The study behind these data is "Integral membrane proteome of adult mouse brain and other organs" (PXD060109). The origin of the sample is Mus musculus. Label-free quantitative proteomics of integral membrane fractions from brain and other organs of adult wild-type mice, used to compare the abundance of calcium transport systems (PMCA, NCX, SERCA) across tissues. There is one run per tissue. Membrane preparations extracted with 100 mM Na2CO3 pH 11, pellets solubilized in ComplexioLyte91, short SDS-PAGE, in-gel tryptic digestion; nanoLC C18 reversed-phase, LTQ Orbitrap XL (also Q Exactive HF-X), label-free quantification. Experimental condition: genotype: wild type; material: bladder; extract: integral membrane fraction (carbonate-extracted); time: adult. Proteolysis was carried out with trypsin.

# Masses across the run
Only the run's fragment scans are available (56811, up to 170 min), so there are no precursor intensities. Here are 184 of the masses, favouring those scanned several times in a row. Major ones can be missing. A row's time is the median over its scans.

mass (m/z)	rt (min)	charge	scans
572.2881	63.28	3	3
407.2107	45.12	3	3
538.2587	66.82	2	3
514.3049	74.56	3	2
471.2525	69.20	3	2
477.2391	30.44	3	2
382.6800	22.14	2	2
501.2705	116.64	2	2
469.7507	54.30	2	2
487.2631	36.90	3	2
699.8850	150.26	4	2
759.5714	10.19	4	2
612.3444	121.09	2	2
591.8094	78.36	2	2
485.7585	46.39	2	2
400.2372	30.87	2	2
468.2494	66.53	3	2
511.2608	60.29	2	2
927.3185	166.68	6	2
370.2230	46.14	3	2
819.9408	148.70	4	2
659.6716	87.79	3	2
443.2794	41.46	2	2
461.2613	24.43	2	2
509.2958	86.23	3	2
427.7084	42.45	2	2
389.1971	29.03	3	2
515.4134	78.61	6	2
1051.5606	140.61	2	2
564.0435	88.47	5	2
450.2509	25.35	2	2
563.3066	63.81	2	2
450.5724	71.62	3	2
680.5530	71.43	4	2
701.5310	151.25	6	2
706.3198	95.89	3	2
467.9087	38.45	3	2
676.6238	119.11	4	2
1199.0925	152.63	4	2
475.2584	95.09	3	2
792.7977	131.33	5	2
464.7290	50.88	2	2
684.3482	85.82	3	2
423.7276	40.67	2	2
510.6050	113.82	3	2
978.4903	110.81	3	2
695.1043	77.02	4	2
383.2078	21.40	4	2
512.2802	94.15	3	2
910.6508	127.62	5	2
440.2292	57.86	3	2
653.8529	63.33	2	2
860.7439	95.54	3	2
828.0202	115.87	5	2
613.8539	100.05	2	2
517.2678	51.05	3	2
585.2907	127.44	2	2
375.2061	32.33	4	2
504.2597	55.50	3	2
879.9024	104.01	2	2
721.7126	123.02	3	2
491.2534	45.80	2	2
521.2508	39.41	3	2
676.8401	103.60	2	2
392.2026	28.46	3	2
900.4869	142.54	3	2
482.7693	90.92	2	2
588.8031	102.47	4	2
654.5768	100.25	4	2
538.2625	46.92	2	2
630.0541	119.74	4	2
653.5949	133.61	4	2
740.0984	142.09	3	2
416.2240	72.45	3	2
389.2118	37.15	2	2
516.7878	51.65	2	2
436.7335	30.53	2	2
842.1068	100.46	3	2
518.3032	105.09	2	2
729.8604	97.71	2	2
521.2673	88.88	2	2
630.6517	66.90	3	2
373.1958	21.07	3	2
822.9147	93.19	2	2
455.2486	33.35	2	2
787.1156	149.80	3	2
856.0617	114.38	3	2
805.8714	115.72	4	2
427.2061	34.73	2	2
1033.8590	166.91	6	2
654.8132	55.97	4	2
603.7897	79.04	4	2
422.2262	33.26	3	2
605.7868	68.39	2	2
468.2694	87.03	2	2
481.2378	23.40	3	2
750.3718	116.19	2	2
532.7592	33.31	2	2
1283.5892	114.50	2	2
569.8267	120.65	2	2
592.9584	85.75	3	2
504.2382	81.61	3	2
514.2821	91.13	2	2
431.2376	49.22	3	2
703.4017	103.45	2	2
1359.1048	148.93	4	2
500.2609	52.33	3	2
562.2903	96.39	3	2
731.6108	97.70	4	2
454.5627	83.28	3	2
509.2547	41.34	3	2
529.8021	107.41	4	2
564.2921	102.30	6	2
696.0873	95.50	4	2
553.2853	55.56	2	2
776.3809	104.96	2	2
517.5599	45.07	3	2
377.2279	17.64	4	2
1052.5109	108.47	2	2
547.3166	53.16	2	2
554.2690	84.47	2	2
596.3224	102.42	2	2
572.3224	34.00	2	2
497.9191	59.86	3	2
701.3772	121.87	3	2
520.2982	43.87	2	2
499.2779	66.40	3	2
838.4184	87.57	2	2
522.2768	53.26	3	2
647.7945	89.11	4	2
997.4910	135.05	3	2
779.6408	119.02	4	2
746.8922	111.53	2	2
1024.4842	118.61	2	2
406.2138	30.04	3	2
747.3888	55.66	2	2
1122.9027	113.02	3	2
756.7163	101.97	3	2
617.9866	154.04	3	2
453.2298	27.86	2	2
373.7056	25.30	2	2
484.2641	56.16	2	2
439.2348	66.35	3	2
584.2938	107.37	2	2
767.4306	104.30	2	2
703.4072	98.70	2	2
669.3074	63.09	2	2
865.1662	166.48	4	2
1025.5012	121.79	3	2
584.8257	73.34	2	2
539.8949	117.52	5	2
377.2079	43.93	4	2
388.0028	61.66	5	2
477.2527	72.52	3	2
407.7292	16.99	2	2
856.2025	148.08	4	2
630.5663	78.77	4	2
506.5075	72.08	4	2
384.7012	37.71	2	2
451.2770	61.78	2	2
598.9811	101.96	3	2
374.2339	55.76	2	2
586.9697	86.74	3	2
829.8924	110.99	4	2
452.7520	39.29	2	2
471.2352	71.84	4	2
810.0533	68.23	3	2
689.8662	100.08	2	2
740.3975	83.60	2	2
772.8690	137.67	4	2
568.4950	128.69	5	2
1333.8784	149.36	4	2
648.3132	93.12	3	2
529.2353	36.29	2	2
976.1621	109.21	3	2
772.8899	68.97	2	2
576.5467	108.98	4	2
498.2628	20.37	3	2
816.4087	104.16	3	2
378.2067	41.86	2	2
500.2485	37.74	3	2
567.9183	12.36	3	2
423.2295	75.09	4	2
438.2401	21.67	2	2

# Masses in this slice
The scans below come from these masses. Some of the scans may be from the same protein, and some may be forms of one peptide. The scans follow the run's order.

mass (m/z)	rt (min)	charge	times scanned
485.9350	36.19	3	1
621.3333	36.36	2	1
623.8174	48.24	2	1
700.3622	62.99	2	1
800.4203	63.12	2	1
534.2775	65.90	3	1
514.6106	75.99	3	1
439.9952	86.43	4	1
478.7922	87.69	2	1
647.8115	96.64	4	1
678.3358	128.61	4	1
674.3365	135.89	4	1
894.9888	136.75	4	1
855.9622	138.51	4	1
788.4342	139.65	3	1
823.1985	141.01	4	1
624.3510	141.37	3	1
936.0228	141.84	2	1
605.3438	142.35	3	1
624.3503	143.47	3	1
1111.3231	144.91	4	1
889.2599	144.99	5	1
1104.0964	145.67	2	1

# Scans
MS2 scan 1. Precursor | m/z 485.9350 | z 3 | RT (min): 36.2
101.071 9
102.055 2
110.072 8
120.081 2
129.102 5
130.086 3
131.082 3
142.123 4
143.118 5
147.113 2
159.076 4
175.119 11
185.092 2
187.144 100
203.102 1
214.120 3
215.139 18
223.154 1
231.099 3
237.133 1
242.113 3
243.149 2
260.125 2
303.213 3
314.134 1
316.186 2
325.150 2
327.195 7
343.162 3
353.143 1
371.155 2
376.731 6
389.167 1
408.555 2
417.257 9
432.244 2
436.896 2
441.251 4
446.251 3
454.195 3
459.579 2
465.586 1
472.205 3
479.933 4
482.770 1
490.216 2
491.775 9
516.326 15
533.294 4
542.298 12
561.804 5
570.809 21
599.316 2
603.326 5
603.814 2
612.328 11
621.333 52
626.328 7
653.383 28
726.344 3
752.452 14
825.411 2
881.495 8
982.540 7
Best hit: TLTGTTEVHVNKR, probability 0.99
Marked peaks: [(102.055, "immonium E"), (110.072, "immonium H"), (131.082, "internal TG-CO"), (159.076, "internal TG"), (175.119, "y1"), (185.092, "internal TT-H2O"), (187.144, "a2"), (203.102, "internal TT"), (214.120, "internal VN"), (215.139, "b2"), (231.099, "internal TE"), (237.133, "internal VH"), (242.113, "internal TGT-H2O"), (260.125, "internal TGT"), (303.213, "y2"), (316.186, "b3"), (327.195, "y5^2"), (376.731, "y6^2"), (389.167, "internal GTTE"), (417.257, "y3"), (432.244, "y7-H2O^2"), (441.251, "y7^2"), (479.933, "precursor-H2O^3"), (482.770, "y8-H2O^2"), (491.775, "y8^2"), (516.326, "y4"), (533.294, "y9-H2O^2"), (542.298, "y9^2"), (561.804, "y10-H2O^2"), (570.809, "y10^2"), (612.328, "y11-H2O^2"), (621.333, "y11^2"), (653.383, "y5"), (752.452, "y6"), (881.495, "y7"), (982.540, "y8")]

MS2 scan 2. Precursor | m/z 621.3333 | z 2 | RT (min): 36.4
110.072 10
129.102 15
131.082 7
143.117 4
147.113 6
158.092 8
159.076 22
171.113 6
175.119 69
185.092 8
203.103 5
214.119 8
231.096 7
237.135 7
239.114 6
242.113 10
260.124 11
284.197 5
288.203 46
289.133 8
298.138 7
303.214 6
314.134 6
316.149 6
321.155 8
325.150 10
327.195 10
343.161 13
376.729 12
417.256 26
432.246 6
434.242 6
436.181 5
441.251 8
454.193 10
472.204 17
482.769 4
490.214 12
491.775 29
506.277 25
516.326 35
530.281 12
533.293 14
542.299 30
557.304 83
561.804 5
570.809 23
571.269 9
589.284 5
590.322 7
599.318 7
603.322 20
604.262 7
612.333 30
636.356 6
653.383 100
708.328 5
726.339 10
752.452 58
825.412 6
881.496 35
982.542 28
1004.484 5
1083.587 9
Relative to scan 1, this peptide measures about 214.13 Da lighter. Recurring here: scan 1's y6, y6^2, y7, y7^2, y8, y8^2, y9^2 and y10^2.
Best hit: TGTTEVHVNKR, probability 0.99
Marked peaks: [(110.072, "immonium H"), (131.082, "a2"), (158.092, "y1-NH3"), (159.076, "b2"), (175.119, "y1"), (185.092, "internal TT-H2O"), (203.103, "internal TT"), (214.119, "internal VN"), (231.096, "internal TE"), (237.135, "internal VH"), (242.113, "b3-H2O"), (260.124, "b3"), (303.214, "y2"), (327.195, "y5^2"), (343.161, "b4-H2O"), (376.729, "y6^2"), (417.256, "y3"), (432.246, "y7-H2O^2"), (441.251, "y7^2"), (472.204, "b5-H2O"), (482.769, "y8-H2O^2"), (490.214, "b5"), (491.775, "y8^2"), (516.326, "y4"), (533.293, "y9-H2O^2"), (542.299, "y9^2"), (561.804, "y10-H2O^2"), (570.809, "y10^2"), (571.269, "b6-H2O"), (589.284, "b6"), (612.333, "precursor-H2O^2"), (636.356, "y5-NH3"), (653.383, "y5"), (708.328, "b7-H2O"), (726.339, "b7"), (752.452, "y6"), (825.412, "b8"), (881.496, "y7"), (982.542, "y8"), (1083.587, "y9")]

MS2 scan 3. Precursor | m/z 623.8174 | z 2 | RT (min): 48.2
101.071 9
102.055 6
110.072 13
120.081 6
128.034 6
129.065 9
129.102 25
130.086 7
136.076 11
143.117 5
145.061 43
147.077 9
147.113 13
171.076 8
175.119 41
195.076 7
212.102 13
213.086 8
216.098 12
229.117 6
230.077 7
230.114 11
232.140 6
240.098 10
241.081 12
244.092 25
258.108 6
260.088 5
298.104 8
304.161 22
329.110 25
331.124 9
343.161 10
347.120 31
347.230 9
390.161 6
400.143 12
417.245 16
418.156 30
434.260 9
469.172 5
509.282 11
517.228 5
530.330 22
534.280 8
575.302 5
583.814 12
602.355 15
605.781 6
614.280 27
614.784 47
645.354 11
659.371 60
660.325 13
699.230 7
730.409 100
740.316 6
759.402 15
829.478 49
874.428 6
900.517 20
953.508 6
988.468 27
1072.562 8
Best hit: SSD(cam)AVAGPASSLK, probability 0.80; else (cam)-SSDAVAGPASSLK, probability 0.05
Marked peaks, assuming the first: [(129.102, "y1-H2O"), (130.086, "y1-NH3"), (147.077, "a2"), (147.113, "y1"), (329.110, "b3-H2O"), (331.124, "internal SD(cam)A"), (343.161, "internal D(cam)AV"), (347.120, "b3"), (347.230, "y3"), (390.161, "a4"), (400.143, "b4-H2O"), (418.156, "b4"), (434.260, "y4"), (517.228, "b5"), (602.355, "y6"), (659.371, "y7"), (730.409, "y8"), (829.478, "y9"), (900.517, "y10"), (1072.562, "y11")]

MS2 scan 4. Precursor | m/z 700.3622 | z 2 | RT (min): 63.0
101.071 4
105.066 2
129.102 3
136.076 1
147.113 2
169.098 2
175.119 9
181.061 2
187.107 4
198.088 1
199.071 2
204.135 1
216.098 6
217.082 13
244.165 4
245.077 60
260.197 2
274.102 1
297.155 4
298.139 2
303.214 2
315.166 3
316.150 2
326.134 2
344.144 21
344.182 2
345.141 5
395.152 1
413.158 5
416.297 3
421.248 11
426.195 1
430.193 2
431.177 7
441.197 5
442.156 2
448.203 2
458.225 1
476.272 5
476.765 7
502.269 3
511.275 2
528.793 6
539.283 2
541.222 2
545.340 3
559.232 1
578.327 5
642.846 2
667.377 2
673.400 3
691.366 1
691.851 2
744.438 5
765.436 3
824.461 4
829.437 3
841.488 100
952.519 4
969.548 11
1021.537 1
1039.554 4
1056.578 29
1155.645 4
Best hit: DEVSQPAQELKR, probability 0.99
Marked peaks: [(101.071, "immonium Q"), (169.098, "internal PA"), (175.119, "y1"), (187.107, "internal VS"), (198.088, "internal SQ-H2O"), (216.098, "internal SQ"), (217.082, "a2"), (245.077, "b2"), (297.155, "internal QPA"), (303.214, "y2"), (315.166, "internal VSQ"), (316.150, "a3"), (326.134, "b3-H2O"), (344.144, "b3"), (416.297, "y3"), (421.248, "y7^2"), (426.195, "internal PAQE"), (431.177, "b4"), (476.272, "y8-H2O^2"), (476.765, "y8-NH3^2"), (528.793, "y9^2"), (539.283, "internal PAQEL"), (541.222, "b5-H2O"), (545.340, "y4"), (559.232, "b5"), (578.327, "y10^2"), (642.846, "y11^2"), (667.377, "internal PAQELK"), (673.400, "y5"), (691.851, "precursor-NH3^2"), (744.438, "y6"), (824.461, "y7-NH3"), (841.488, "y7"), (952.519, "y8-NH3"), (969.548, "y8"), (1039.554, "y9-NH3"), (1056.578, "y9"), (1155.645, "y10")]

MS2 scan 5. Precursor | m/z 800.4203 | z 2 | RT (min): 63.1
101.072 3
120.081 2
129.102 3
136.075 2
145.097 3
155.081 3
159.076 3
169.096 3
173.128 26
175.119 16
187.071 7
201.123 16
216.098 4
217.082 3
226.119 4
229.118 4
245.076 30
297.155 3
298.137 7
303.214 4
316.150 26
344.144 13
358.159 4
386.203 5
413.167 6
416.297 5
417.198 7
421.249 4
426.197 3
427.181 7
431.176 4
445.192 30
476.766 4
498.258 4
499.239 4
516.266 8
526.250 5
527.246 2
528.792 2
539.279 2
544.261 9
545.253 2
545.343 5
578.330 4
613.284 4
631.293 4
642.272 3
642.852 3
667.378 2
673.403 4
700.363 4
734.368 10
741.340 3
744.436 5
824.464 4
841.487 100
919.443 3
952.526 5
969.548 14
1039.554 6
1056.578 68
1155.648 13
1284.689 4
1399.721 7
Relative to scan 4, the neutral mass is about 200.12 Da heavier. The peaks in common include that scan's y7, y7^2, y8, y9, y9^2, y10, y10^2 and y11^2. Shifted by that mass: scan 4's b2 to 445.192 (b4 here), b3 to 544.261 (b5 here), b4 to 631.293 (b6 here).
Best hit: SLDEVSQPAQELKR, probability 0.99
Marked peaks: [(101.072, "immonium Q"), (169.096, "internal PA"), (173.128, "a2"), (175.119, "y1"), (201.123, "b2"), (216.098, "internal SQ"), (217.082, "internal DE-CO"), (226.119, "internal QP"), (229.118, "internal LD"), (245.076, "internal DE"), (297.155, "internal QPA"), (298.137, "b3-H2O"), (303.214, "y2"), (316.150, "b3"), (344.144, "internal DEV"), (358.159, "internal LDE"), (416.297, "y3"), (417.198, "a4"), (421.249, "y7^2"), (426.197, "internal PAQE"), (427.181, "b4-H2O"), (431.176, "internal DEVS"), (445.192, "b4"), (476.766, "y8-NH3^2"), (516.266, "a5"), (526.250, "b5-H2O"), (528.792, "y9^2"), (539.279, "internal PAQEL"), (544.261, "b5"), (545.343, "y4"), (578.330, "y10^2"), (613.284, "b6-H2O"), (631.293, "b6"), (642.852, "y11^2"), (667.378, "internal PAQELK"), (673.403, "y5"), (700.363, "y12^2"), (741.340, "b7-H2O"), (744.436, "y6"), (824.464, "y7-NH3"), (841.487, "y7"), (952.526, "y8-NH3"), (969.548, "y8"), (1039.554, "y9-NH3"), (1056.578, "y9"), (1155.648, "y10"), (1284.689, "y11"), (1399.721, "y12")]

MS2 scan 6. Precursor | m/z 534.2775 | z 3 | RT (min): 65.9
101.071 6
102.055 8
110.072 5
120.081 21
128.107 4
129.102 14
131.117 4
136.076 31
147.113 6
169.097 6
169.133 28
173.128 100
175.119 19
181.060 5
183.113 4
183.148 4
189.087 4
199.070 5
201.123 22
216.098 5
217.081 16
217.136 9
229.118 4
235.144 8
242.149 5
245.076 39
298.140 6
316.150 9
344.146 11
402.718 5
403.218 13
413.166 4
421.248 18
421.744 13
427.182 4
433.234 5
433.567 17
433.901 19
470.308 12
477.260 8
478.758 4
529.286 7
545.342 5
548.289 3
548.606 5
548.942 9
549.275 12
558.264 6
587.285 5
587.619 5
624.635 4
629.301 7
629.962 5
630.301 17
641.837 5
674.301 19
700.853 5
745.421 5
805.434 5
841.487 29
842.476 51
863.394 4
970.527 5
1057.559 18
Against scan 5, this peptide measures about 0.98 Da heavier. Recurring here: that scan's b2, b3, y1 and y4. Moved by the same mass, divided by the ion's charge: scan 5's y6 to 745.421, y7 to 842.476, y7^2 to 421.744, y8 to 970.527, y9 to 1057.559.
Best hit: SLDEVSQPAQ(deam)ELKR, probability 0.95
Marked peaks: [(101.071, "immonium Q"), (102.055, "immonium E"), (173.128, "a2"), (175.119, "y1"), (183.113, "b2-H2O"), (201.123, "b2"), (298.140, "b3-H2O"), (316.150, "b3"), (344.146, "internal DEV"), (421.744, "y7^2"), (427.182, "b4-H2O"), (477.260, "y8-NH3^2"), (529.286, "y9^2"), (545.342, "y4"), (700.853, "y12^2"), (745.421, "y6"), (842.476, "y7"), (970.527, "y8"), (1057.559, "y9")]

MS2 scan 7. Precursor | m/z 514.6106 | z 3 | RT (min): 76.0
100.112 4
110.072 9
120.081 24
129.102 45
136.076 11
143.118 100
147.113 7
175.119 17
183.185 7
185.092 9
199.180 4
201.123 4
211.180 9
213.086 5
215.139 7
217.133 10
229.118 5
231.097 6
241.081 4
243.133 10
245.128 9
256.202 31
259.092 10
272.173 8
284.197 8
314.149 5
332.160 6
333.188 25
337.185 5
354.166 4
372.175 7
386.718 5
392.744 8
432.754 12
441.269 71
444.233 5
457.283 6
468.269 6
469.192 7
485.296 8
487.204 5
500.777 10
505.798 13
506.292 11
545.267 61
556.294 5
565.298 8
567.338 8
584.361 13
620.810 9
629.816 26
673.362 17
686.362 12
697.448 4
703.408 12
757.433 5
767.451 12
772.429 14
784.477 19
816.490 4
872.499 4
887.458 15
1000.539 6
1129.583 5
Best hit: (cam)-IIEELDVKPDGTR, probability 0.80
Marked peaks: [(143.118, "a1"), (175.119, "y1"), (185.092, "internal PD-CO"), (201.123, "internal LD-CO"), (213.086, "internal PD"), (215.139, "internal IE-CO"), (229.118, "internal LD"), (231.097, "internal EE-CO"), (241.081, "internal EE-H2O"), (243.133, "internal IE"), (256.202, "a2"), (259.092, "internal EE"), (284.197, "b2"), (333.188, "y3"), (337.185, "y6^2"), (354.166, "internal IEE-H2O"), (372.175, "internal IEE"), (386.718, "y7^2"), (444.233, "y8^2"), (487.204, "internal EELD"), (500.777, "y9^2"), (545.267, "y5"), (556.294, "y10-H2O^2"), (565.298, "y10^2"), (620.810, "y11-H2O^2"), (629.816, "y11^2"), (673.362, "y6"), (686.362, "y12^2"), (772.429, "y7"), (887.458, "y8"), (1000.539, "y9"), (1129.583, "y10")]

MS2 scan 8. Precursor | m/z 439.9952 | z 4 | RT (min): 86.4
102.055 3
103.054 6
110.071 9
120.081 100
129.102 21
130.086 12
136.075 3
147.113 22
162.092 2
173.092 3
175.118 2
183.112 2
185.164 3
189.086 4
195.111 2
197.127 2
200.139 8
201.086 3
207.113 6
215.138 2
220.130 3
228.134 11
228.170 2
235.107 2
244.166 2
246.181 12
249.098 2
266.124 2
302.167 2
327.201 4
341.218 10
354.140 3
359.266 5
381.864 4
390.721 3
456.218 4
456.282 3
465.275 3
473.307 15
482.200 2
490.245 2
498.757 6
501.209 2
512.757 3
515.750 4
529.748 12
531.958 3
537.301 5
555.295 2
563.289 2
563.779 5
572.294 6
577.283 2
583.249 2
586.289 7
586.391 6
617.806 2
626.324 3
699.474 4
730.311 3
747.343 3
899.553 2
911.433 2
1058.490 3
Best hit: FSEHQTKAEILNLVK, probability 0.99
Marked peaks: [(102.055, "immonium E"), (110.071, "immonium H"), (120.081, "immonium F"), (129.102, "y1-H2O"), (130.086, "y1-NH3"), (147.113, "y1"), (173.092, "internal AE-CO"), (200.139, "internal KA"), (201.086, "internal AE"), (207.113, "a2"), (228.134, "internal LN"), (228.170, "y2-H2O"), (235.107, "b2"), (246.181, "y2"), (266.124, "internal HQ"), (327.201, "internal NLV"), (341.218, "internal ILN"), (354.140, "internal SEH"), (359.266, "y3"), (456.218, "b8-H2O^2"), (456.282, "y4-NH3"), (465.275, "y12^3"), (473.307, "y4"), (482.200, "internal SEHQ"), (501.209, "b4"), (529.748, "b9^2"), (537.301, "y14^3"), (577.283, "b10-H2O^2"), (586.289, "b10^2"), (586.391, "y5"), (699.474, "y6"), (730.311, "b6"), (899.553, "y8"), (911.433, "b8-H2O"), (1058.490, "b9")]

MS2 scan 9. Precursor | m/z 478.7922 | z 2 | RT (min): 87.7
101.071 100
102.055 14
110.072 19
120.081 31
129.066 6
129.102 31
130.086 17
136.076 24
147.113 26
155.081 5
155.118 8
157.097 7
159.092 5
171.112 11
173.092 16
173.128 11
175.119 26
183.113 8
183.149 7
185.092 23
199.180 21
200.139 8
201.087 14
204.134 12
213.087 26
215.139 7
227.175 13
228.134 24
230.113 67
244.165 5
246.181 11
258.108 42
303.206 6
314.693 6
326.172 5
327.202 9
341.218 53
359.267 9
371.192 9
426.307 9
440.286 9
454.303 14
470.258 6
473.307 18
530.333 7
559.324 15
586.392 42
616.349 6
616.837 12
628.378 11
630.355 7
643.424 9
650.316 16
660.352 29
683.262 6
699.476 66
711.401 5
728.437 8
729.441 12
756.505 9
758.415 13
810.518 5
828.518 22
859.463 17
Against scan 8, the neutral mass is about 800.38 Da lighter. Shared peaks include scan 8's y1, y2, y3, y4, y5 and y6. Shifted by that mass: scan 8's b9 to 258.108 (b2 here).
Best hit: (cam)-AEILNLVK, probability 0.85
Marked peaks: [(101.071, "a1"), (102.055, "immonium E"), (129.066, "b1"), (129.102, "y1-H2O"), (130.086, "y1-NH3"), (147.113, "y1"), (199.180, "internal IL-CO"), (200.139, "internal LN-CO"), (227.175, "internal IL"), (228.134, "internal LN"), (230.113, "a2"), (246.181, "y2"), (258.108, "b2"), (327.202, "internal NLV"), (341.218, "internal ILN"), (359.267, "y3"), (371.192, "b3"), (440.286, "internal LNLV"), (454.303, "internal ILNL"), (470.258, "internal EILN"), (473.307, "y4"), (586.392, "y5"), (699.476, "y6"), (711.401, "b6"), (828.518, "y7")]

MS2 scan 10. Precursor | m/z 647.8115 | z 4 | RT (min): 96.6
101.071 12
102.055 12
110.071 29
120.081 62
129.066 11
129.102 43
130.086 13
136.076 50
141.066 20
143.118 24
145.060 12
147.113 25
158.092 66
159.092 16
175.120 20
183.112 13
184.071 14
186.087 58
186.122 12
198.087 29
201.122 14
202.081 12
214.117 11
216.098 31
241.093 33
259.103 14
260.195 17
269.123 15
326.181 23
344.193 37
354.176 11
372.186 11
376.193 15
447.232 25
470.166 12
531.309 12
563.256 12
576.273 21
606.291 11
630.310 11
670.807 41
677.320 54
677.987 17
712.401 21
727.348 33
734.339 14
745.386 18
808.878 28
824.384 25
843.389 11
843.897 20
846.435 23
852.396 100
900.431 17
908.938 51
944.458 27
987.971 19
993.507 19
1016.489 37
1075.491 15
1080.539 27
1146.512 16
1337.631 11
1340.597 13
Best hit: GGSGLNAGSALSYIH(cam)ANHFTEAGGSR, probability 0.85
Marked peaks: [(101.071, "internal AG-CO"), (102.055, "immonium E"), (110.071, "immonium H"), (120.081, "immonium F"), (129.066, "internal AG"), (136.076, "immonium Y"), (145.060, "internal GS"), (158.092, "y1-NH3"), (175.120, "y1"), (183.112, "internal LS-H2O"), (184.071, "b3-H2O"), (186.087, "internal NA"), (198.087, "internal AGS-H2O"), (201.122, "internal LS"), (202.081, "b3"), (216.098, "internal AGS"), (241.093, "b4-H2O"), (259.103, "b4"), (344.193, "a5"), (354.176, "b5-H2O"), (372.186, "b5"), (376.193, "y4"), (447.232, "y5"), (576.273, "y6"), (606.291, "y16^3"), (670.807, "y12^2"), (677.320, "y7"), (677.987, "y19^3"), (727.348, "y13^2"), (808.878, "y14^2"), (824.384, "y8"), (843.389, "y15-H2O^2"), (843.897, "y15-H2O^2+i"), (852.396, "y15^2"), (900.431, "y16-NH3^2"), (908.938, "y16^2"), (944.458, "y17^2"), (987.971, "y18^2"), (1016.489, "y19^2"), (1075.491, "y10"), (1146.512, "y11"), (1340.597, "y12")]

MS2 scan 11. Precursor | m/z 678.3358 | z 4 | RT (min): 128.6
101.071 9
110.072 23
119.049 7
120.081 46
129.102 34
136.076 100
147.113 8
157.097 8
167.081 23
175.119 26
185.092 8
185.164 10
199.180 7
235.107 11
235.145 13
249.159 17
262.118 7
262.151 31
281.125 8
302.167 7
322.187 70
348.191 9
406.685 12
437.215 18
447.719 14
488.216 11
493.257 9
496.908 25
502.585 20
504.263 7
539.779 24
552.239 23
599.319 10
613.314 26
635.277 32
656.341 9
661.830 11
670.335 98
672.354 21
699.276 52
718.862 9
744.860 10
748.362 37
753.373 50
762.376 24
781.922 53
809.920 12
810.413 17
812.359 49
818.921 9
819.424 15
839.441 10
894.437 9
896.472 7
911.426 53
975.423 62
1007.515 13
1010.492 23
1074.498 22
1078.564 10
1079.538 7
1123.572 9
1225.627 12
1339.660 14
Best hit: ADKAELEHIAFNPSLVYLM(ox)DDFR, probability 0.99
Marked peaks: [(110.072, "immonium H"), (120.081, "immonium F"), (136.076, "immonium Y"), (175.119, "y1"), (185.092, "b4-NH3^2"), (262.118, "internal FN"), (322.187, "y2"), (406.685, "y6^2"), (437.215, "y3"), (447.719, "b8^2"), (488.216, "y7^2"), (504.263, "b9^2"), (539.779, "b10^2"), (552.239, "y4"), (613.314, "b11^2"), (635.277, "y5-CH4SO"), (661.830, "b12-NH3^2"), (670.335, "b12^2"), (699.276, "y5"), (718.862, "b13^2"), (748.362, "y6-CH4SO"), (753.373, "b14-H2O^2"), (762.376, "b14^2"), (809.920, "b15-H2O^2"), (810.413, "b15-NH3^2"), (812.359, "y6"), (818.921, "b15^2"), (819.424, "b15^2+i"), (894.437, "b8"), (911.426, "y7-CH4SO"), (975.423, "y7"), (1007.515, "b9"), (1010.492, "y8-CH4SO"), (1074.498, "y8"), (1123.572, "y9-CH4SO"), (1225.627, "b11"), (1339.660, "b12")]

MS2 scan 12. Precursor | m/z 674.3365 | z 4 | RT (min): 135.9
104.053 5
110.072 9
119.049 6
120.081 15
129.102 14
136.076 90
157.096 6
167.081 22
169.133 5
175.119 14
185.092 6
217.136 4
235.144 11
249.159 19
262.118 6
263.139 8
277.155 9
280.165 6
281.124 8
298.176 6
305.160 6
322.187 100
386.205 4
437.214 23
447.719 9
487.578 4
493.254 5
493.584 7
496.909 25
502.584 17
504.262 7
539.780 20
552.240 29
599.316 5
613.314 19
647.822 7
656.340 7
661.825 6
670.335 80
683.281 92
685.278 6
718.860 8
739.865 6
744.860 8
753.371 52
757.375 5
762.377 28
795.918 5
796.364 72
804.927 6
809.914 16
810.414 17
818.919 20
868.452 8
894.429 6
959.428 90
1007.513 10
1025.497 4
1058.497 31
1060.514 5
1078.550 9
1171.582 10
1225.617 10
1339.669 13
Relative to scan 11, this peptide measures about 16.00 Da lighter. The peaks in common include that scan's b12^2, b13^2, b14^2, b15^2, y1, y2, y3 and y4. Shifted by that mass: that scan's y5 to 683.281, y6 to 796.364, y7 to 959.428, y8 to 1058.497.
Best hit: ADKAELEHIAFNPSLVYLMDDFR, probability 0.99
Marked peaks: [(104.053, "immonium M"), (110.072, "immonium H"), (120.081, "immonium F"), (136.076, "immonium Y"), (175.119, "y1"), (185.092, "b4-NH3^2"), (235.144, "internal VY-CO"), (249.159, "internal YL-CO"), (262.118, "internal FN"), (263.139, "internal VY"), (277.155, "internal YL"), (280.165, "internal PSL-H2O"), (298.176, "internal PSL"), (305.160, "y2-NH3"), (322.187, "y2"), (386.205, "b4"), (437.214, "y3"), (447.719, "b8^2"), (504.262, "b9^2"), (539.780, "b10^2"), (552.240, "y4"), (613.314, "b11^2"), (661.825, "b12-NH3^2"), (670.335, "b12^2"), (683.281, "y5"), (718.860, "b13^2"), (753.371, "b20^3"), (757.375, "b7"), (762.377, "b14^2"), (796.364, "y6"), (809.914, "b15-H2O^2"), (810.414, "b15-H2O^2+i"), (818.919, "b15^2"), (868.452, "b16^2"), (894.429, "b8"), (959.428, "y7"), (1007.513, "b9"), (1025.497, "y17-NH3^2"), (1058.497, "y8"), (1078.550, "b10"), (1171.582, "y9"), (1225.617, "b11"), (1339.669, "b12")]

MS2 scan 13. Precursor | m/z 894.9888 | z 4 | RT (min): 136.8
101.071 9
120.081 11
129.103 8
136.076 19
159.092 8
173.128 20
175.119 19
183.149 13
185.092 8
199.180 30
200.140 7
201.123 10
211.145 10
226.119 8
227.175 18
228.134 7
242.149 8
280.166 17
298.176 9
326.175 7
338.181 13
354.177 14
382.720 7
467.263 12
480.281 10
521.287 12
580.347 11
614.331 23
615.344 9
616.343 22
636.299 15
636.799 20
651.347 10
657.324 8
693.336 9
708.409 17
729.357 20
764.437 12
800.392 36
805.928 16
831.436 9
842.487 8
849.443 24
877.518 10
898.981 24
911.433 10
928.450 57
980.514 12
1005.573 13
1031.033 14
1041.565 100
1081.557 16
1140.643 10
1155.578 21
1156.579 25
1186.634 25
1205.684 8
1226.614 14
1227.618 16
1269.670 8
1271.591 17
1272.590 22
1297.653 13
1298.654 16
Best hit: SLPSLPQQLIQPLTTYVSGGVQEVPLSQPESKR, probability 0.90
Marked peaks: [(101.071, "immonium Q"), (136.076, "immonium Y"), (173.128, "a2"), (175.119, "y1"), (201.123, "b2"), (280.166, "b3-H2O"), (298.176, "b3"), (354.177, "internal PQQ"), (467.263, "internal LPQQ"), (480.281, "b5-H2O"), (521.287, "y9^2"), (580.347, "internal PQQLI"), (616.343, "y5"), (651.347, "internal PSLPQQ"), (805.928, "y15^2"), (831.436, "y7"), (849.443, "y16^2"), (898.981, "y17^2"), (980.514, "y18^2"), (1031.033, "y19^2"), (1041.565, "y9"), (1081.557, "y20^2"), (1140.643, "y10"), (1186.634, "y22^2"), (1205.684, "b11"), (1269.670, "y11")]

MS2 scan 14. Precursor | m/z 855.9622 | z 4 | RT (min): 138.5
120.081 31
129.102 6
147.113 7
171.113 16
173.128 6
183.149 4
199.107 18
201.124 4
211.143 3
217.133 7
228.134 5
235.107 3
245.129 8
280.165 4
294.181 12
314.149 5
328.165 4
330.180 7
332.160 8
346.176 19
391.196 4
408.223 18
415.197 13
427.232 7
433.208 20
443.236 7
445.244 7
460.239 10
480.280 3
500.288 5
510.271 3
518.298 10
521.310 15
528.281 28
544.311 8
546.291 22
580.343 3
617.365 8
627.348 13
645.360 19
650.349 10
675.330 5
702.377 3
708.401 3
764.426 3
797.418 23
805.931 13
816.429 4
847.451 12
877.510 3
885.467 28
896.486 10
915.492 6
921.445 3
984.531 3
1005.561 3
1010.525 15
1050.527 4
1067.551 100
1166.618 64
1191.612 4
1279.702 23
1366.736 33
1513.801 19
Compared with scan 13, the neutral mass is about 156.11 Da lighter. The peaks in common include that scan's b2. Moved by the same mass, divided by the ion's charge: scan 13's y5 to 460.239 (y4 here), y7 to 675.330 (y6 here), y9 to 885.467 (y8 here), y9^2 to 443.236 (y8^2 here), y10 to 984.531 (y9 here).
Best hit: SLPSLPQQLIQPLTTYVSGGVQEVPLSQPESK, probability 0.60
Marked peaks: [(129.102, "y1-H2O"), (147.113, "y1"), (173.128, "a2"), (201.124, "b2"), (280.165, "b3-H2O"), (443.236, "y8^2"), (460.239, "y4"), (480.280, "b5-H2O"), (675.330, "y6"), (805.931, "y30^4"), (885.467, "y8"), (984.531, "y9")]
Likely also present: TPFSLVGNVFELNFK (2+, m/z 856.46): b2 199.107, y2 294.181, b3 346.176, y3 408.223, b4 433.208, y4 521.310, b5 546.291, b6 645.360, y5 650.349, b7 702.377, y6 797.418, b8 816.429, y7 896.486, b9 915.492, y8 1010.525, y9 1067.551, y10 1166.618, y11 1279.702, y12 1366.736, y13 1513.801

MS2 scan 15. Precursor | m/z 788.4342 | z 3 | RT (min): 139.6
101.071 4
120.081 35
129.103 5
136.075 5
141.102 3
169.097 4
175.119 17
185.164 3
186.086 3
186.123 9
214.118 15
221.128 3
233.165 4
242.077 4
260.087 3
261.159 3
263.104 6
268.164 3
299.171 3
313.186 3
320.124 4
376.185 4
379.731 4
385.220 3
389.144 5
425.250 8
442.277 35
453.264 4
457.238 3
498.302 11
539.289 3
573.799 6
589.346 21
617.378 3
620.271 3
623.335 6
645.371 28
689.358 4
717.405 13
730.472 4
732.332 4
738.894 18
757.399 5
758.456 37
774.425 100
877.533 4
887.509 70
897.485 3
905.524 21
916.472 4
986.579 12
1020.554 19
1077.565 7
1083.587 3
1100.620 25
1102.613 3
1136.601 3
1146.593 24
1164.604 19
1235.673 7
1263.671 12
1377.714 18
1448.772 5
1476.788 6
Best hit: RDILFLFDGSVNVLGQFPAVR, probability 0.99
Marked peaks: [(101.071, "immonium Q"), (120.081, "immonium F"), (141.102, "internal PA-CO"), (169.097, "internal PA"), (175.119, "y1"), (186.086, "internal GQ"), (186.123, "internal VN-CO"), (214.118, "internal VN"), (233.165, "internal LF-CO"), (242.077, "internal DGS-H2O"), (260.087, "internal DGS"), (261.159, "internal LF"), (263.104, "internal FD"), (268.164, "internal PAV"), (299.171, "internal LGQ"), (313.186, "internal VNV"), (320.124, "internal FDG"), (376.185, "internal LFD"), (379.731, "b6^2"), (385.220, "b3"), (425.250, "y4-NH3"), (442.277, "y4"), (453.264, "b7^2"), (498.302, "b4"), (539.289, "b9^2"), (573.799, "b10-H2O^2"), (589.346, "y5"), (617.378, "a5"), (623.335, "b11-H2O^2"), (645.371, "b5"), (689.358, "b12^2"), (717.405, "y6"), (738.894, "b13^2"), (757.399, "y7-NH3"), (758.456, "b6"), (774.425, "y7"), (877.533, "a7"), (887.509, "y8"), (905.524, "b7"), (986.579, "y9"), (1020.554, "b8"), (1077.565, "b9"), (1083.587, "y10-NH3"), (1100.620, "y10"), (1136.601, "a10"), (1146.593, "b10-H2O"), (1164.604, "b10"), (1235.673, "a11"), (1263.671, "b11"), (1377.714, "b12"), (1476.788, "b13")]

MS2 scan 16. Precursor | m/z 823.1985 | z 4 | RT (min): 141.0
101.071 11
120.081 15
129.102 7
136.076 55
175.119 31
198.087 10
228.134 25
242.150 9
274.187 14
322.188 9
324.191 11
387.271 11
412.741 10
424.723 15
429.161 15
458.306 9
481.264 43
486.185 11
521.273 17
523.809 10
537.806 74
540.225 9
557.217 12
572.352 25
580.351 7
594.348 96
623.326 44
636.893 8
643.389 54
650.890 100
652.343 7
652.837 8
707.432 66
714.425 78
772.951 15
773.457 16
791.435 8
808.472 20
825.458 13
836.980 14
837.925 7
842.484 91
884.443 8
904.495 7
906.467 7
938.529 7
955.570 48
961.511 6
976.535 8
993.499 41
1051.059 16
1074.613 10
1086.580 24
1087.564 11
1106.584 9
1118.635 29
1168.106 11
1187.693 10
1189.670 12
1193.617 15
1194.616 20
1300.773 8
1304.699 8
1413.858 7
Best hit: TREHVPQLLLLLMAGPSEDAYLQAANALVR, probability 0.99
Marked peaks: [(101.071, "immonium Q"), (136.076, "immonium Y"), (175.119, "y1"), (242.150, "internal QL"), (274.187, "y2"), (387.271, "y3"), (424.723, "b7^2"), (429.161, "internal PSED"), (458.306, "y4"), (481.264, "b8^2"), (537.806, "b9^2"), (572.352, "y5"), (594.348, "b10^2"), (623.326, "b5"), (643.389, "y6"), (650.890, "b11^2"), (707.432, "b12^2"), (714.425, "y7"), (772.951, "b13^2"), (773.457, "b13^2+i"), (808.472, "b14^2"), (825.458, "y8-NH3"), (836.980, "b15^2"), (837.925, "y16^2"), (842.484, "y8"), (955.570, "y9"), (1051.059, "b19^2"), (1074.613, "b9"), (1086.580, "b20^2"), (1118.635, "y10"), (1168.106, "b21^2"), (1187.693, "b10"), (1189.670, "y11"), (1300.773, "b11"), (1304.699, "y12"), (1413.858, "b12")]

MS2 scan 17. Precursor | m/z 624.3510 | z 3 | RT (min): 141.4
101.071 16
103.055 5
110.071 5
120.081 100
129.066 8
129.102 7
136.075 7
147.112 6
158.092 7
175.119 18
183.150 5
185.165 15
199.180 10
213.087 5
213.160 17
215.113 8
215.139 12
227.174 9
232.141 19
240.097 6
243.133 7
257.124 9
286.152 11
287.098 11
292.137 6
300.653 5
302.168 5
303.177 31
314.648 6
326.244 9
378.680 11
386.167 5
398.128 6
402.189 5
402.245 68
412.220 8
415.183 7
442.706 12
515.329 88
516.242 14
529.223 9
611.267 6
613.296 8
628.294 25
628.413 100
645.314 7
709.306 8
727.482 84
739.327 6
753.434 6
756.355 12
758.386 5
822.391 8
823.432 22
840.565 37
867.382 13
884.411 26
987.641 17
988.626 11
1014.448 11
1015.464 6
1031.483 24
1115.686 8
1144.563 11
Best hit: IED(cam)NVQQFLVLLVAGR, probability 0.70
Marked peaks: [(101.071, "immonium Q"), (120.081, "immonium F"), (129.066, "internal AG"), (158.092, "y1-NH3"), (175.119, "y1"), (185.165, "internal LV-CO"), (199.180, "internal LL-CO"), (213.160, "internal LV"), (215.113, "y2-NH3"), (215.139, "a2"), (227.174, "internal LL"), (232.141, "y2"), (243.133, "b2"), (257.124, "internal QQ"), (286.152, "y3-NH3"), (287.098, "internal D(cam)N"), (303.177, "y3"), (326.244, "internal LVL"), (386.167, "internal D(cam)NV"), (402.245, "y4"), (415.183, "b3"), (515.329, "y5"), (529.223, "b4"), (611.267, "b5-NH3"), (628.294, "b5"), (628.413, "y6"), (727.482, "y7"), (739.327, "b6-NH3"), (756.355, "b6"), (840.565, "y8"), (867.382, "b7-NH3"), (884.411, "b7"), (987.641, "y9"), (1014.448, "b8-NH3"), (1031.483, "b8"), (1115.686, "y10"), (1144.563, "b9")]

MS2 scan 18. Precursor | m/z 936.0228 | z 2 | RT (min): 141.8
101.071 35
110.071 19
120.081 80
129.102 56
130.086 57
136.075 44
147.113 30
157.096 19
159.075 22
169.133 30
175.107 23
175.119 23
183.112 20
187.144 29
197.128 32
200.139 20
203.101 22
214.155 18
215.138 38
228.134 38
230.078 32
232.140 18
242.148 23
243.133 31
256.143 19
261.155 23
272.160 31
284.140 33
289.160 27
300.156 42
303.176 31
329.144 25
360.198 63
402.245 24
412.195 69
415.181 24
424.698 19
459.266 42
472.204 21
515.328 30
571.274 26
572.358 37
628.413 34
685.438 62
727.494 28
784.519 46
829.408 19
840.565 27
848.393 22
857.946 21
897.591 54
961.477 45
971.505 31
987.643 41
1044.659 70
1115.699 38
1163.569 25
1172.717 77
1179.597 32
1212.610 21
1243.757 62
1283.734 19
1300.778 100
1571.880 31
Best hit: none found

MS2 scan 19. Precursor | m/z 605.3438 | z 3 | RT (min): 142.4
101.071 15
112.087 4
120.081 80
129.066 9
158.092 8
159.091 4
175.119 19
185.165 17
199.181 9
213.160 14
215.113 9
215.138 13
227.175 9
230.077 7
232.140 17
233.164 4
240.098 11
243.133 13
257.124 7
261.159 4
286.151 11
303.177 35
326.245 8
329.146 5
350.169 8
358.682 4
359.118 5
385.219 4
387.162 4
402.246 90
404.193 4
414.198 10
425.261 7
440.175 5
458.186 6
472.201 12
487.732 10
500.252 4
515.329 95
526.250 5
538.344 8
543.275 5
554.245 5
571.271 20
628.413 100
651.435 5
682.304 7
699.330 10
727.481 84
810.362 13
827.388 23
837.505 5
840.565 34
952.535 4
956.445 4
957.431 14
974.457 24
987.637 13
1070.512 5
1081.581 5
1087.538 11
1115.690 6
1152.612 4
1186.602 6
Best hit: IEDNVQQFLVLLVAGR, probability 0.99
Marked peaks: [(101.071, "immonium Q"), (112.087, "immonium R-NH3"), (120.081, "immonium F"), (129.066, "internal AG"), (158.092, "y1-NH3"), (175.119, "y1"), (185.165, "internal LV-CO"), (199.181, "internal LL-CO"), (213.160, "internal LV"), (215.113, "y2-NH3"), (215.138, "a2"), (227.175, "internal LL"), (230.077, "internal DN"), (232.140, "y2"), (233.164, "internal FL-CO"), (243.133, "b2"), (257.124, "internal QQ"), (261.159, "internal FL"), (286.151, "y3-NH3"), (303.177, "y3"), (326.245, "internal LVL"), (329.146, "internal DNV"), (359.118, "internal EDN"), (385.219, "y4-NH3"), (402.246, "y4"), (404.193, "internal QQF"), (458.186, "internal EDNV"), (472.201, "b4"), (515.329, "y5"), (543.275, "a5"), (554.245, "b5-NH3"), (571.271, "b5"), (628.413, "y6"), (682.304, "b6-NH3"), (699.330, "b6"), (727.481, "y7"), (810.362, "b7-NH3"), (827.388, "b7"), (840.565, "y8"), (956.445, "b8-H2O"), (957.431, "b8-NH3"), (974.457, "b8"), (987.637, "y9"), (1070.512, "b9-NH3"), (1087.538, "b9"), (1115.690, "y10"), (1186.602, "b10")]

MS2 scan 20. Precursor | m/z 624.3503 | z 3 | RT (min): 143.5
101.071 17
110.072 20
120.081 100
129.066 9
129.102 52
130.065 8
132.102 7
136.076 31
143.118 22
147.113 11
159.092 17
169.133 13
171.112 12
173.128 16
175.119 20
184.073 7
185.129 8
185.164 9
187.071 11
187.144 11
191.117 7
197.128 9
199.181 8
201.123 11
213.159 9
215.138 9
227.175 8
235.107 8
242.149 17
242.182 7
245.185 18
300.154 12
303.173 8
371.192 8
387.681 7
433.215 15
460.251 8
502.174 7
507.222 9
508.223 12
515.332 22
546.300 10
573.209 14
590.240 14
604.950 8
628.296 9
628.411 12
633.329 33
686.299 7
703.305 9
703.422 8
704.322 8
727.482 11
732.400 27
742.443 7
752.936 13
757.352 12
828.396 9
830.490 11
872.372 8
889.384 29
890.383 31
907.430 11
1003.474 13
Against scan 19, the neutral mass is about 57.02 Da heavier. Shared peaks include that scan's y1, y3, y5, y6 and y7. Moved by the same mass: that scan's b2 to 300.154, b5 to 628.296.
Best hit: (cam)-IEDNVQQFLVLLVAGR, probability 0.65; else IE(cam)DNVQQFLVLLVAGR, probability 0.05
Marked peaks, assuming the first: [(101.071, "immonium Q"), (120.081, "immonium F"), (143.118, "a1"), (171.112, "b1"), (175.119, "y1"), (300.154, "b2"), (303.173, "y3"), (515.332, "y5"), (628.296, "b5"), (628.411, "y6"), (727.482, "y7")]

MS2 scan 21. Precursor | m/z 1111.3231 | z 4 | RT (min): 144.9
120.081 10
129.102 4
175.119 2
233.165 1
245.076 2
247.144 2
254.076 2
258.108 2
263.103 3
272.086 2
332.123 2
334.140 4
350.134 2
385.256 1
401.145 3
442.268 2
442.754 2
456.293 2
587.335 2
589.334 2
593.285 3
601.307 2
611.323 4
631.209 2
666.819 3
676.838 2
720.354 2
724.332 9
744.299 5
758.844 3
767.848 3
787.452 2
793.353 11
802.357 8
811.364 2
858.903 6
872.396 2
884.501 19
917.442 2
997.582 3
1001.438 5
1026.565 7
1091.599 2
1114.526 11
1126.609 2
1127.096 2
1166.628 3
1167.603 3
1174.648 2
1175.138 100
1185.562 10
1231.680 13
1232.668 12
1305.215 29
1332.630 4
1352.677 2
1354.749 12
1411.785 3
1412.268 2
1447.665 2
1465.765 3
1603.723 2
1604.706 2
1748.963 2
Best hit: AADEDELKEIAFDSSLVFIPAEFRPAPLQNMLPSLMAPLR, probability 0.99
Marked peaks: [(120.081, "immonium F"), (175.119, "y1"), (245.076, "internal DE"), (247.144, "internal VF"), (258.108, "b3"), (263.103, "internal FD"), (332.123, "internal FDS-H2O"), (334.140, "internal AFD"), (350.134, "internal FDS"), (385.256, "y3"), (442.268, "internal KEIA"), (442.754, "y8^2"), (456.293, "y4"), (587.335, "y5"), (593.285, "b11^2"), (601.307, "internal PAEFR"), (666.819, "b12^2"), (724.332, "b13^2"), (744.299, "b7"), (758.844, "b14-H2O^2"), (767.848, "b14^2"), (787.452, "y7"), (802.357, "b15-H2O^2"), (811.364, "b15^2"), (858.903, "b16-H2O^2"), (872.396, "b8"), (884.501, "y8"), (917.442, "b17^2"), (997.582, "y9"), (1001.438, "b9"), (1026.565, "y18^2"), (1114.526, "b10"), (1126.609, "y20^2"), (1166.628, "y21-NH3^2"), (1175.138, "y21^2"), (1185.562, "b11"), (1231.680, "y22^2"), (1305.215, "y23^2"), (1332.630, "b12"), (1354.749, "y24^2"), (1447.665, "b13"), (1603.723, "b15-H2O"), (1604.706, "b15-NH3"), (1748.963, "y16")]

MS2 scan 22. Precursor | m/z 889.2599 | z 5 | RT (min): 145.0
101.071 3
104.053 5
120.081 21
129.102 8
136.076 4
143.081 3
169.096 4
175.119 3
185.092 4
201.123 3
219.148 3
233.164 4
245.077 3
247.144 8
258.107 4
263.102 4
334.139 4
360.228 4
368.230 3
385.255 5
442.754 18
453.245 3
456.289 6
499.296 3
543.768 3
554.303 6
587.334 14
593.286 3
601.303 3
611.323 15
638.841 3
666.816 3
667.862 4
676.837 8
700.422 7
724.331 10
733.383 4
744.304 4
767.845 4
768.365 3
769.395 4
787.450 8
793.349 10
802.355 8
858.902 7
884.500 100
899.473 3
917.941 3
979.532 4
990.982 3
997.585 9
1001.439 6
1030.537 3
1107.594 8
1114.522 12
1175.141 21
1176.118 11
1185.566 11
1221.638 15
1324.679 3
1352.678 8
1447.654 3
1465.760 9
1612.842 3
The same neutral mass as scan 21, at another charge and at about the same time. The peaks in common include that scan's y3, y4, y5, y7, y8, y8^2, y9 and y21^2.
Best hit: AADEDELKEIAFDSSLVFIPAEFRPAPLQNMLPSLMAPLR, probability 0.90
Marked peaks: [(101.071, "immonium Q"), (104.053, "immonium M"), (120.081, "immonium F"), (143.081, "b2"), (169.096, "internal PA"), (175.119, "y1"), (185.092, "internal PS"), (201.123, "internal SL"), (219.148, "internal VF-CO"), (245.077, "internal DE"), (247.144, "internal VF"), (258.107, "b3"), (263.102, "internal FD"), (334.139, "internal AFD"), (360.228, "internal LVF"), (368.230, "y3-NH3"), (385.255, "y3"), (442.754, "y8^2"), (453.245, "internal PLQN"), (456.289, "y4"), (499.296, "y9^2"), (587.334, "y5"), (593.286, "b11^2"), (601.303, "internal PAEFR"), (666.816, "b12^2"), (700.422, "y6"), (724.331, "b13^2"), (744.304, "b7"), (767.845, "b14^2"), (787.450, "y7"), (802.355, "b15-H2O^2"), (858.902, "b16-H2O^2"), (884.500, "y8"), (990.982, "b18^2"), (997.585, "y9"), (1001.439, "b9"), (1114.522, "b10"), (1175.141, "y21^2"), (1185.566, "b11"), (1447.654, "b13")]

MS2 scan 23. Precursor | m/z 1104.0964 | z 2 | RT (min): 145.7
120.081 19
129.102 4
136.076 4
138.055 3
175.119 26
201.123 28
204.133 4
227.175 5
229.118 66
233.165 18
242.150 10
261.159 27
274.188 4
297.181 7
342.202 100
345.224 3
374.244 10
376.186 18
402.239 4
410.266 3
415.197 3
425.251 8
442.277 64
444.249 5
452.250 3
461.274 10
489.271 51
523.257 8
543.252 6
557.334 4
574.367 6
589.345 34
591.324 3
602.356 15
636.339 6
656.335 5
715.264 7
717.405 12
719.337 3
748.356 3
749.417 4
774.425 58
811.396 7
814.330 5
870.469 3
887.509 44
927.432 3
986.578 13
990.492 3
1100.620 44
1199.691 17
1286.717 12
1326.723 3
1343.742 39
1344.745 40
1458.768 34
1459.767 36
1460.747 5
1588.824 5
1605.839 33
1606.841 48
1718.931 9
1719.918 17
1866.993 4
Relative to scan 15, the neutral mass is about 156.10 Da lighter. The peaks in common include that scan's y1, y4, y5, y6, y7, y8, y9 and y10. Shifted by that mass: scan 15's b3 to 229.118 (b2 here), b4 to 342.202 (b3 here), b5 to 489.271 (b4 here), b6 to 602.356 (b5 here), b7 to 749.417 (b6 here).
Best hit: DILFLFDGSVNVLGQFPAVR, probability 0.99
Marked peaks: [(120.081, "immonium F"), (175.119, "y1"), (201.123, "a2"), (227.175, "internal IL"), (229.118, "b2"), (233.165, "internal LF-CO"), (261.159, "internal LF"), (274.188, "y2"), (342.202, "b3"), (345.224, "y3"), (374.244, "internal ILF"), (376.186, "internal LFD"), (425.251, "y4-NH3"), (442.277, "y4"), (461.274, "a4"), (489.271, "b4"), (523.257, "internal FLFD"), (589.345, "y5"), (602.356, "b5"), (717.405, "y6"), (749.417, "b6"), (774.425, "y7"), (887.509, "y8"), (986.578, "y9"), (990.492, "b9-H2O"), (1100.620, "y10"), (1199.691, "y11"), (1286.717, "y12"), (1326.723, "y13-NH3"), (1343.742, "y13"), (1344.745, "y13+i"), (1458.768, "y14"), (1459.767, "y14+i"), (1588.824, "y15-NH3"), (1605.839, "y15"), (1606.841, "y15+i"), (1718.931, "y16")]

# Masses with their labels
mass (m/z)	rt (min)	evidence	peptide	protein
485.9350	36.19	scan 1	TLTGTTEVHVNKR	Col6a3
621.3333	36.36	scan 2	TGTTEVHVNKR	Col6a3
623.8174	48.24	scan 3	SSD(cam)AVAGPASSLK (site uncertain)	Col6a3
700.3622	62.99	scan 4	DEVSQPAQELKR	Col6a3
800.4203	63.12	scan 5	SLDEVSQPAQELKR	Col6a3
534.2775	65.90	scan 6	SLDEVSQPAQ(deam)ELKR	Col6a3
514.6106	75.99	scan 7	(cam)-IIEELDVKPDGTR (uncertain)	Col6a3, if the peptide is right
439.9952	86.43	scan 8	FSEHQTKAEILNLVK	Col6a3
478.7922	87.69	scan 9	(cam)-AEILNLVK	Col6a3
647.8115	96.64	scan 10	GGSGLNAGSALSYIH(cam)ANHFTEAGGSR	Col6a3
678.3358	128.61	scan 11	ADKAELEHIAFNPSLVYLM(ox)DDFR	Col6a3
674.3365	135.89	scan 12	ADKAELEHIAFNPSLVYLMDDFR	Col6a3
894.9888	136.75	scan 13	SLPSLPQQLIQPLTTYVSGGVQEVPLSQPESKR	Col6a3
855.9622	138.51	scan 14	SLPSLPQQLIQPLTTYVSGGVQEVPLSQPESK (uncertain)	Col6a3, if the peptide is right
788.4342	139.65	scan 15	RDILFLFDGSVNVLGQFPAVR	Col6a3
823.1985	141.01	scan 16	TREHVPQLLLLLMAGPSEDAYLQAANALVR	Col6a3
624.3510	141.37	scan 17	IED(cam)NVQQFLVLLVAGR (uncertain)	Col6a3, if the peptide is right
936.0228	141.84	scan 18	unknown	-
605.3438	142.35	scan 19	IEDNVQQFLVLLVAGR	Col6a3
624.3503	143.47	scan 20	(cam)-IEDNVQQFLVLLVAGR (uncertain)	Col6a3, if the peptide is right
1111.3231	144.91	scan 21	AADEDELKEIAFDSSLVFIPAEFRPAPLQNMLPSLMAPLR	Col6a3
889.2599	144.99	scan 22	AADEDELKEIAFDSSLVFIPAEFRPAPLQNMLPSLMAPLR	Col6a3
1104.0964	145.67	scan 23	DILFLFDGSVNVLGQFPAVR	Col6a3

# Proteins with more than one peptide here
- Scans 1, 2, 3, 4, 5, 6, 8, 9, 10, 11, 12, 13, 15, 16, 19, 21, 22 and 23: 15 peptides of Collagen alpha-3(VI) chain (Col6a3, E9PWQ3). These scans cover residues 560-573, 585-637, 712-767, 780-855, 889-903 and 935-963 of its 3284 residues. Scans 7, 14, 17 and 20 may belong here too.